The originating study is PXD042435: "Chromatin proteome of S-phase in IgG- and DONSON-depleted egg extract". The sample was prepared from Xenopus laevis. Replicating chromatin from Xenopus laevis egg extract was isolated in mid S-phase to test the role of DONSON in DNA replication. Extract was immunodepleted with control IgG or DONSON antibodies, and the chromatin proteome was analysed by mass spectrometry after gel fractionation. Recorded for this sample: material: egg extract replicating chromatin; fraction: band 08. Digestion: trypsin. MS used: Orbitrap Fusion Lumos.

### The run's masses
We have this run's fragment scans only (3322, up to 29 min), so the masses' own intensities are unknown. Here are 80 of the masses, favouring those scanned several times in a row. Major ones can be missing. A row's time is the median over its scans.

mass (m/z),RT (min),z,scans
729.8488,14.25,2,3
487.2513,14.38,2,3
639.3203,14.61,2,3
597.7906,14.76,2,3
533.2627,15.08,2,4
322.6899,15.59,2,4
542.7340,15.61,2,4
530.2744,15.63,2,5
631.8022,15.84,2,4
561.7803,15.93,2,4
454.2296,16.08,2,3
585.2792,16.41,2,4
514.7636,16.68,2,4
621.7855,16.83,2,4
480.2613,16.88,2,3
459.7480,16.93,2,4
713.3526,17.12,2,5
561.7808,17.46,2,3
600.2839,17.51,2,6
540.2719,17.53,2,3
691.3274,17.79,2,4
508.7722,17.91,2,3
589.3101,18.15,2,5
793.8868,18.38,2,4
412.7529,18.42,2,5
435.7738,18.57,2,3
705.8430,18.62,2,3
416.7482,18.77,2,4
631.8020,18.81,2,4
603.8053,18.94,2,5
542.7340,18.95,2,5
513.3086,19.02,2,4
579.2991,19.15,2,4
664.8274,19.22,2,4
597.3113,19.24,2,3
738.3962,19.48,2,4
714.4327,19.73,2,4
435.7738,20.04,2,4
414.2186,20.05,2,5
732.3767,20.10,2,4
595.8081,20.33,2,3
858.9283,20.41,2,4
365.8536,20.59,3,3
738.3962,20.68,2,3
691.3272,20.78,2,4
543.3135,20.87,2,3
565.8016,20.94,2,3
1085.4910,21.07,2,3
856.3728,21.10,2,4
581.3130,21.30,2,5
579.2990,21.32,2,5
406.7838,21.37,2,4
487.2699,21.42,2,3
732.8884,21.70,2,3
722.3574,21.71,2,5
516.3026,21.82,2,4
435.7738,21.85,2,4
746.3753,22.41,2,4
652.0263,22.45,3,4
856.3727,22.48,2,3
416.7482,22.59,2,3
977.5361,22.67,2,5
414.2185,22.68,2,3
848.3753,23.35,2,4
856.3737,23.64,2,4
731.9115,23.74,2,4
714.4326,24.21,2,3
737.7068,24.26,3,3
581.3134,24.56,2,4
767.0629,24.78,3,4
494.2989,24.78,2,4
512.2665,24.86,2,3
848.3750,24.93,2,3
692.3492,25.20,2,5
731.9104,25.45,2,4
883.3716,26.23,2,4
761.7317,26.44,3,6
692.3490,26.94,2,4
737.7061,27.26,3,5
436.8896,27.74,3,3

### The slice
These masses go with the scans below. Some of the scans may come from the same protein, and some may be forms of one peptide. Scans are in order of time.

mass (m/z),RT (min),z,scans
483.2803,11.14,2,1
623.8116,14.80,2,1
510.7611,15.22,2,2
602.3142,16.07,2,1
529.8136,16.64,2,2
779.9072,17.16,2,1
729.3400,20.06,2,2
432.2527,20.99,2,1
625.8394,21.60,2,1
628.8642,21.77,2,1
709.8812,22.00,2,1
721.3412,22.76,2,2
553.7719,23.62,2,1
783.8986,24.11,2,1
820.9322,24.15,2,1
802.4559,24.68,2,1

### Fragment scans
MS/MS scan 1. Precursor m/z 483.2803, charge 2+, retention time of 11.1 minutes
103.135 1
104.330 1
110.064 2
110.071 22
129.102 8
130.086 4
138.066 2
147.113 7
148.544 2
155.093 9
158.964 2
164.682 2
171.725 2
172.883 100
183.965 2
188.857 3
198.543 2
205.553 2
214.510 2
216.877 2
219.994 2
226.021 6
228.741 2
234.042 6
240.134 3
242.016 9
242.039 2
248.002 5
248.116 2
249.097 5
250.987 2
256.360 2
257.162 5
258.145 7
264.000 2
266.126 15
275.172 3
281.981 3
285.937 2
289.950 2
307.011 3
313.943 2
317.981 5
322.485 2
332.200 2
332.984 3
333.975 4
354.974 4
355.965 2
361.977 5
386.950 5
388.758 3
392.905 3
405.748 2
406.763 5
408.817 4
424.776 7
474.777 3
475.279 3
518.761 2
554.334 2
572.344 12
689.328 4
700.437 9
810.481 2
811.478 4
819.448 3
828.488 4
Annotation: immonium H at 110.07; y1-H2O at 129.10; y1-NH3 at 130.09; y1 at 147.11; b2-H2O at 248.12; b2-NH3 at 249.10; y2-H2O at 257.16; y2-NH3 at 258.15; b2 at 266.13; y2 at 275.17; y7-H2O 2+ at 405.75; y5-H2O at 554.33; y5 at 572.34; y6 at 700.44; y7-H2O at 810.48; y7-NH3 at 811.48; b7 at 819.45; y7 at 828.49
Suggested sequence: HQKPSIQK
Match probability: 0.99
From: Importin subunit alpha-5 (kpna1, P52170) (or a close relative)

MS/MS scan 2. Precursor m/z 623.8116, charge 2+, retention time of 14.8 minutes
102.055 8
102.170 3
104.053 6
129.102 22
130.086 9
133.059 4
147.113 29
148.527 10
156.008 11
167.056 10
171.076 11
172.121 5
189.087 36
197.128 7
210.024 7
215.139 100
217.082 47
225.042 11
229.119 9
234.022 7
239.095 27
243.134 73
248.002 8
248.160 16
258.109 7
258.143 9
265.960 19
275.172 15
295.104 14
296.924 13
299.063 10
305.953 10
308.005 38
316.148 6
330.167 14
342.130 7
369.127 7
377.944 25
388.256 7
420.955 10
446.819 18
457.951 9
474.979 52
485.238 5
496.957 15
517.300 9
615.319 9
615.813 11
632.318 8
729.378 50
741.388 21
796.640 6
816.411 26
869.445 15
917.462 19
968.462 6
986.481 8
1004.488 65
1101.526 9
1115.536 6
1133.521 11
Annotation: immonium E at 102.06; y1-H2O at 129.10; y1-NH3 at 130.09; y1 at 147.11; int ST-H2O at 171.08; int ST at 189.09; a2 at 215.14; int ES at 217.08; b2 at 243.13; y2-NH3 at 258.14; y2 at 275.17; b3 at 330.17; int PDE at 342.13; y3 at 388.26; y4 at 517.30; y5 at 632.32; y6 at 729.38; y7 at 816.41; y8 at 917.46; y9-H2O at 986.48; y9 at 1004.49; y10-H2O at 1115.54; y10 at 1133.52
Suggested sequence: LESTSPDEIQK
Match probability: 0.99
From: Nuclear pore complex protein Nup85 (nup85, Q68FJ0)

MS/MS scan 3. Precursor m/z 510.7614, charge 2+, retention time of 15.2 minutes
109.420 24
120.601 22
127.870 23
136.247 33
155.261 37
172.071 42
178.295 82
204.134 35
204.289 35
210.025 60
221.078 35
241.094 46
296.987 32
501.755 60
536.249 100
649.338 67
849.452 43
Annotation: b2 at 172.07; y2 at 204.13; b3-H2O at 241.09; p-H2O 2+ at 501.76; y5 at 536.25; y6 at 649.34; y8 at 849.45
Suggested sequence: NGSLIC[Carbamidomethyl]TAGK
Match probability: 0.90
From: a variant or close relative of Coronin (coro1c.L, A0A1L8HZY6)

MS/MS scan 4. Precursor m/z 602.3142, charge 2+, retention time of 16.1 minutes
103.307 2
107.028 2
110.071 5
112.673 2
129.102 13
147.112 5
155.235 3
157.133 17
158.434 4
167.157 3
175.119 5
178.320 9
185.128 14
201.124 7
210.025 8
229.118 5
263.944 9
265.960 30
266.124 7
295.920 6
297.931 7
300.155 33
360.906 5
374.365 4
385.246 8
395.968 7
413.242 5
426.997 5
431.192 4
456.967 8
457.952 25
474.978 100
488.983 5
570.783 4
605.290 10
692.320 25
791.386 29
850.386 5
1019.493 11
Annotation: y1-H2O at 129.10; y1 at 147.11; a2 at 157.13; b2 at 185.13; b3 at 300.16; a4 at 385.25; b4 at 413.24; y5 at 605.29; y6 at 692.32; y7 at 791.39; y9 at 1019.49
Suggested sequence: LADIVSSENQK
Match probability: 0.99
From: Nuclear pore complex protein (nup107.S, A0A8J0UTW4)

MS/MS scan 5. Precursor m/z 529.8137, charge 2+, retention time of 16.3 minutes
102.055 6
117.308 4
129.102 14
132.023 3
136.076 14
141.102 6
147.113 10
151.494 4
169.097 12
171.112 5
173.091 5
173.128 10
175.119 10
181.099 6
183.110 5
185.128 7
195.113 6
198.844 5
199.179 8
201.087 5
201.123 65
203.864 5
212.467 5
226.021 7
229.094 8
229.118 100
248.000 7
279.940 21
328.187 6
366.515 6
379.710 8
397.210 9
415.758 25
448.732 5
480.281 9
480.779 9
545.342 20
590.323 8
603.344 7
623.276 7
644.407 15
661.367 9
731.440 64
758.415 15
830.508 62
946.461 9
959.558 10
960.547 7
Annotation: immonium E at 102.06; y1-H2O at 129.10; y1 at 147.11; a2 at 201.12; b2 at 229.12; b3 at 328.19; b4-H2O at 397.21; y7 2+ at 415.76; y8 2+ at 480.28; y8 2+ isotope at 480.78; y4 at 545.34; y5 at 644.41; y6 at 731.44; y7 at 830.51; y8 at 959.56
Suggested sequence: VEVSVELRK
Match probability: 0.99
From: Importin subunit alpha-5 (kpna1, P52170) (or a close relative)

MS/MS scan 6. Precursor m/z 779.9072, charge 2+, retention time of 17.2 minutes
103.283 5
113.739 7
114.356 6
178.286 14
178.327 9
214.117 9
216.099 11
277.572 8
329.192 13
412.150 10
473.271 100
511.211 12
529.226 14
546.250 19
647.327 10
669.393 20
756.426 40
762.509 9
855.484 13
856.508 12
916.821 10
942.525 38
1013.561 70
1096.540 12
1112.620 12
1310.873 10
Annotation: int NV at 214.12; int TN at 216.10; y5 at 473.27; b6-NH3 at 529.23; b6 at 546.25; y7 at 669.39; y8 at 756.43; y9 at 855.48; y10 at 942.53; y11 at 1013.56; y12 at 1112.62
Suggested sequence: SGSTNVASVSPVPAGTK
Match probability: 0.90
From: Dynein light intermediate chain (dync1li1.S, Q9DDL0)

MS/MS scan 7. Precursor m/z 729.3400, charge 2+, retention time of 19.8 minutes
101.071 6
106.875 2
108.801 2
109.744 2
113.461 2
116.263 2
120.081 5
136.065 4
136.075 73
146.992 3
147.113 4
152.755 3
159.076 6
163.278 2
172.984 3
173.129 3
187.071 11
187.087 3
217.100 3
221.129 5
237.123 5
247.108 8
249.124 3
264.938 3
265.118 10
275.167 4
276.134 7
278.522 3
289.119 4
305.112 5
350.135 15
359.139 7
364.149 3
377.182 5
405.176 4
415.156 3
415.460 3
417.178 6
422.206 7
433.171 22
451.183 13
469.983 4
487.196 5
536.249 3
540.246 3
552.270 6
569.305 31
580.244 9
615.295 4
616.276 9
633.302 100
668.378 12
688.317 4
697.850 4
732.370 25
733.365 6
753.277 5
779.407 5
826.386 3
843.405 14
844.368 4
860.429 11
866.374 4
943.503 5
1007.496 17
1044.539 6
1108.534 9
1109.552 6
Annotation: immonium Q at 101.07; immonium F at 120.08; immonium Y at 136.08; y1 at 147.11; a2 at 159.08; b2 at 187.07; int TF-CO at 221.13; int YT-CO at 237.12; int YT-H2O at 247.11; int TF at 249.12; int YT at 265.12; int FQ at 276.13; b3 at 350.14; int PNM[Oxidation] at 359.14; int TFQ at 377.18; y3-NH3 at 405.18; y3 at 422.21; b4-H2O at 433.17; b4 at 451.18; int PNM[Oxidation]Q at 487.20; y4 at 536.25; int YTFQ at 540.25; y5-CH4SO at 569.31; b5-H2O at 580.24; y5-NH3 at 616.28; y5 at 633.30; y6 at 732.37; y7-NH3 at 843.41; y7 at 860.43; y8-CH4SO at 943.50; y8 at 1007.50; y9-CH4SO at 1044.54; y9 at 1108.53
Suggested sequence: DAYTFQVPNM[Oxidation]QK
Match probability: 0.99
From: Importin subunit alpha-5 (kpna1, P52170) (or a close relative)

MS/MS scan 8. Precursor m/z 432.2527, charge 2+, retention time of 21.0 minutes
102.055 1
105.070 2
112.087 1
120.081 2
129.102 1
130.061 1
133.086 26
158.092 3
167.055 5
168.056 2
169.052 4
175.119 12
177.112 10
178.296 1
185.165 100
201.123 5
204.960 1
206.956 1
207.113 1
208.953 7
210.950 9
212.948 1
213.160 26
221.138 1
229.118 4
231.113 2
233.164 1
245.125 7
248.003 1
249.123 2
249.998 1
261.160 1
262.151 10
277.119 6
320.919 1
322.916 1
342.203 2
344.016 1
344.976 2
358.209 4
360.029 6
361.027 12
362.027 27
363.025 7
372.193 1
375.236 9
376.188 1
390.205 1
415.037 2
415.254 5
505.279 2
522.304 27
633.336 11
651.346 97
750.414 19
Annotation: immonium E at 102.06; immonium R-NH3 at 112.09; immonium F at 120.08; y1-NH3 at 158.09; y1 at 175.12; a2 at 185.17; int LS at 201.12; b2 at 213.16; int VE at 229.12; int FL-CO at 233.16; y2-NH3 at 245.13; int EF-CO at 249.12; int FL at 261.16; y2 at 262.15; int EF at 277.12; b3 at 342.20; y3-NH3 at 358.21; int EFL-H2O at 372.19; y3 at 375.24; int VEF at 376.19; int EFL at 390.21; y4-NH3 at 505.28; y4 at 522.30; y5-H2O at 633.34; y5 at 651.35; y6 at 750.41
Suggested sequence: LVEFLSR
Match probability: 0.99
From: Importin subunit alpha-5 (kpna1, P52170)

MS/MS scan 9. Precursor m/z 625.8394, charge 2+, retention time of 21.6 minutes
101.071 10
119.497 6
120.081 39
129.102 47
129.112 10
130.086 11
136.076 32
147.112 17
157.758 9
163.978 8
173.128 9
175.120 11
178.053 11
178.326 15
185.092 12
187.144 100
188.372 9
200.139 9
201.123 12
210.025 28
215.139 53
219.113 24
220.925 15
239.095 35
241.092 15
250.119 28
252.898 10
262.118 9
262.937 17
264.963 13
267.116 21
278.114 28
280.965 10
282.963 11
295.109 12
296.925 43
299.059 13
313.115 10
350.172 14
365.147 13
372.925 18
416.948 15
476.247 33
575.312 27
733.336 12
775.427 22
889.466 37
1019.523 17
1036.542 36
Annotation: immonium F at 120.08; y1-H2O at 129.10; y1-NH3 at 130.09; y1 at 147.11; a2 at 187.14; b2 at 215.14; b4 at 476.25; y5 at 575.31; b7 at 775.43; y8 at 889.47; y9-NH3 at 1019.52; y9 at 1036.54
Suggested sequence: TLFNSIVTNNK
Match probability: 0.99
From: Bifunctional purine biosynthesis protein ATIC (atic.L, Q3KQ54)

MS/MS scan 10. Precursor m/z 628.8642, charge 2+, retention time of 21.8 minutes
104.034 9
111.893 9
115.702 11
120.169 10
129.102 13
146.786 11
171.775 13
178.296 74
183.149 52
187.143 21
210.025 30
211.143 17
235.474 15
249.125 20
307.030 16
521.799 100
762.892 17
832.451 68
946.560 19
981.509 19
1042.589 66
Annotation: int PL-CO at 183.15; a2 at 187.14; int PL at 211.14; y9 2+ at 521.80; y7 at 832.45; y9 at 1042.59
Suggested sequence: LTPLSQEIISR
Match probability: 0.60
Could also be: anything else (0.40)
From: protein-synthesizing GTPase (eif2s3.S, Q7ZY57), if the peptide is right

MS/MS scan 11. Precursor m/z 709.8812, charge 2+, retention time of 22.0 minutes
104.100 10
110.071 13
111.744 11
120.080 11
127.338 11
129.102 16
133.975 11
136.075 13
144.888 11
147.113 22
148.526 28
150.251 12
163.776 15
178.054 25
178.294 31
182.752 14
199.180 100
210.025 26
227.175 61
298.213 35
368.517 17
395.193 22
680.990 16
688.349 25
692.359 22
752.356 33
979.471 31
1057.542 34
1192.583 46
Annotation: y1-H2O at 129.10; y1 at 147.11; a2 at 199.18; b2 at 227.18; b3 at 298.21; y3 at 395.19; y6-CH4SO at 688.35; y6 at 752.36; y8 at 979.47; y11 at 1192.58
Suggested sequence: LLAAANLEEVTM[Oxidation]K
Match probability: 0.99
From: Protein DEK (dek.L, Q2KHP5)

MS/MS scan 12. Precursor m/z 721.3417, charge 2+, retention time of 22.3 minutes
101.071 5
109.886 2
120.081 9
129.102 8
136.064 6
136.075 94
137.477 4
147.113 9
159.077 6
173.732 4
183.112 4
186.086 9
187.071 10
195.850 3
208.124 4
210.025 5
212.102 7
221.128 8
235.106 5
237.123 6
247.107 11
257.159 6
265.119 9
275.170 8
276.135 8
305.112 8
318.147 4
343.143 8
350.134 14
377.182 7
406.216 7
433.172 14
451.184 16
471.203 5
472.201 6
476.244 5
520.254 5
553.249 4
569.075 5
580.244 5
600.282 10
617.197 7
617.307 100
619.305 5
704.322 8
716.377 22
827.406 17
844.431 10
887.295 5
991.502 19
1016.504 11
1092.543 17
Relative to scan 7, this peptide measures about 16.00 Da lighter. The peaks in common include that scan's b2, b3, b4 and y1. Moved by the same mass: that scan's y3 to 406.22, y4 to 520.25, y5 to 617.31, y6 to 716.38, y7 to 844.43.
Annotation: immonium Q at 101.07; immonium F at 120.08; y1-H2O at 129.10; immonium Y at 136.08; y1 at 147.11; a2 at 159.08; b2 at 187.07; int PN at 212.10; int AY at 235.11; int YT-CO at 237.12; int YT-H2O at 247.11; y2-H2O at 257.16; int YT at 265.12; y2 at 275.17; int FQ at 276.14; int PNM at 343.14; b3 at 350.13; int TFQ at 377.18; y3 at 406.22; b4-H2O at 433.17; b4 at 451.18; int PNMQ at 471.20; y4 at 520.25; b5-H2O at 580.24; y5-NH3 at 600.28; y5 at 617.31; y10-H2O 2+ at 619.31; y6 at 716.38; y7-NH3 at 827.41; y7 at 844.43; y8 at 991.50; y9 at 1092.54
Suggested sequence: DAYTFQVPNMQK
Match probability: 0.99
From: Importin subunit alpha-5 (kpna1, P52170) (or a close relative)

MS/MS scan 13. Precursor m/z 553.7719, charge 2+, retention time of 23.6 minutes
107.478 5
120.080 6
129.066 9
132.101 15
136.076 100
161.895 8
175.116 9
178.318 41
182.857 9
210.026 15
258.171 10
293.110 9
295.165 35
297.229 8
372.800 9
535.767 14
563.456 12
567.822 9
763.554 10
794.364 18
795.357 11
Annotation: y1 at 132.10; immonium Y at 136.08; y2 at 295.17; b8-H2O at 794.36; b8-NH3 at 795.36
Suggested sequence: QEGTPEGLYL
Match probability: 0.60
Could also be: anything else (0.40)
From: 26S proteasome regulatory subunit 4 (XELAEV_18039531mg, A0A974C7R6), if the peptide is right

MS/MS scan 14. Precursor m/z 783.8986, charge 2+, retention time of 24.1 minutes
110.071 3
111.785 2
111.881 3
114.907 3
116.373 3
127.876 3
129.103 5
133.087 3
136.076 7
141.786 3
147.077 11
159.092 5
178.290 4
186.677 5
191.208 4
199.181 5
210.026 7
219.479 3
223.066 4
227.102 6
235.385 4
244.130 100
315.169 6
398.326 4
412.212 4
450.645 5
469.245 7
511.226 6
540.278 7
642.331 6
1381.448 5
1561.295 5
Annotation: y1 at 147.08; immonium W at 159.09; y2-NH3 at 227.10; y2 at 244.13; y3 at 315.17; y4 at 412.21; y5 at 469.25; b5-H2O at 511.23; y6 at 540.28; b6 at 642.33
Suggested sequence: EAAWALSNIAAGPAPQ
Match probability: 0.45
Could also be: EAAWAISNIAAGPAPQ (0.45)
Mass alone cannot separate the I and L versions.
From: Importin subunit alpha-5 (kpna1, P52170) (or a close relative)

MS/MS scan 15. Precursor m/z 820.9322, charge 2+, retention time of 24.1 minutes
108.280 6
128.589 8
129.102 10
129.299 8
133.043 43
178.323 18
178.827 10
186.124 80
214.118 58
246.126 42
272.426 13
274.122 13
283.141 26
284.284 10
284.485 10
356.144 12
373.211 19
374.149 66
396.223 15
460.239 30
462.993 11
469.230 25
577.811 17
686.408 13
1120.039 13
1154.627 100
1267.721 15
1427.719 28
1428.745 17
Annotation: y1-H2O at 129.10; immonium C(cam) at 133.04; a2 at 186.12; b2 at 214.12; int C[Carbamidomethyl]L-CO at 246.13; int C[Carbamidomethyl]L at 274.12; b3-H2O at 356.14; y3 at 373.21; b3 at 374.15; y4 at 460.24; int LPEE at 469.23; y10 2+ at 577.81; y6 at 686.41; y10 at 1154.63; y11 at 1267.72
Suggested sequence: NVC[Carbamidomethyl]LPEELILSPEK
Match probability: 0.90
From: Importin subunit alpha-5 (kpna1, P52170)

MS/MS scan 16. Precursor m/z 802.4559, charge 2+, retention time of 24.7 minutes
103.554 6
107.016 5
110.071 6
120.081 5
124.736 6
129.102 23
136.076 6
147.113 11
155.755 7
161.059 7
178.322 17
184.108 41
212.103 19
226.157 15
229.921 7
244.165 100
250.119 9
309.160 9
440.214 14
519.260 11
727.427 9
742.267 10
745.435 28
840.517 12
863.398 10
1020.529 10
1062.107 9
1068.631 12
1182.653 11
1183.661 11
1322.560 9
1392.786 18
Annotation: y1-H2O at 129.10; y1 at 147.11; a2 at 184.11; b2 at 212.10; y2-H2O at 226.16; y2 at 244.17; b3 at 309.16; int PLND at 440.21; b5-NH3 at 519.26; y7 at 727.43; y14 2+ at 745.44; y8 at 840.52; y10 at 1068.63; y11 at 1182.65; y11 isotope at 1183.66; y13 at 1392.79
Suggested sequence: NPPLNDIIEAGLIPK
Match probability: 0.99
From: Importin subunit alpha-5 (kpna1, P52170) (or a close relative)

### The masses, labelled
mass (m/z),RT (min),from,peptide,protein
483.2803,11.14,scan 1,HQKPSIQK,kpna1 (or a close relative)
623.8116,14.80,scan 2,LESTSPDEIQK,nup85
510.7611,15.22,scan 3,NGSLIC[Carbamidomethyl]TAGK,a variant or close relative of coro1c.L
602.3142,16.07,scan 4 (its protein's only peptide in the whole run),LADIVSSENQK,nup107.S (rests on one peptide)
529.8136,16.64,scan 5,VEVSVELRK,kpna1 (or a close relative)
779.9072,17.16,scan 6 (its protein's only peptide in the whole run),SGSTNVASVSPVPAGTK,dync1li1.S (rests on one peptide)
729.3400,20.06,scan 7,DAYTFQVPNM[Oxidation]QK,kpna1 (or a close relative)
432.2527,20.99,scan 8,LVEFLSR,kpna1
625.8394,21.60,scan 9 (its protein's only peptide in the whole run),TLFNSIVTNNK,atic.L (rests on one peptide)
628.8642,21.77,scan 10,LTPLSQEIISR (uncertain),"eif2s3.S, if the peptide is right"
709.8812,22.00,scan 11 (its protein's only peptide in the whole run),LLAAANLEEVTM[Oxidation]K,dek.L (rests on one peptide)
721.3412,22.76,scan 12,DAYTFQVPNMQK,kpna1 (or a close relative)
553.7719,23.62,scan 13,QEGTPEGLYL (uncertain),"26S proteasome regulatory subunit 4 (A0A974C7R6), if the peptide is right"
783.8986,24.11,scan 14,EAAWALSNIAAGPAPQ (I or L uncertain),kpna1 (or a close relative)
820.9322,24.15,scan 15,NVC[Carbamidomethyl]LPEELILSPEK,kpna1
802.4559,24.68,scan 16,NPPLNDIIEAGLIPK,kpna1 (or a close relative)

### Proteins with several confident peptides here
- Scans 1, 5, 7, 8, 12, 14, 15 and 16: 7 peptides of Importin subunit alpha-5 (kpna1, P52170). These scans cover residues 29-37, 49-62, 106-127, 339-362 and 506-517 of its 522 residues. 5 of the peptides could also come from a close relative.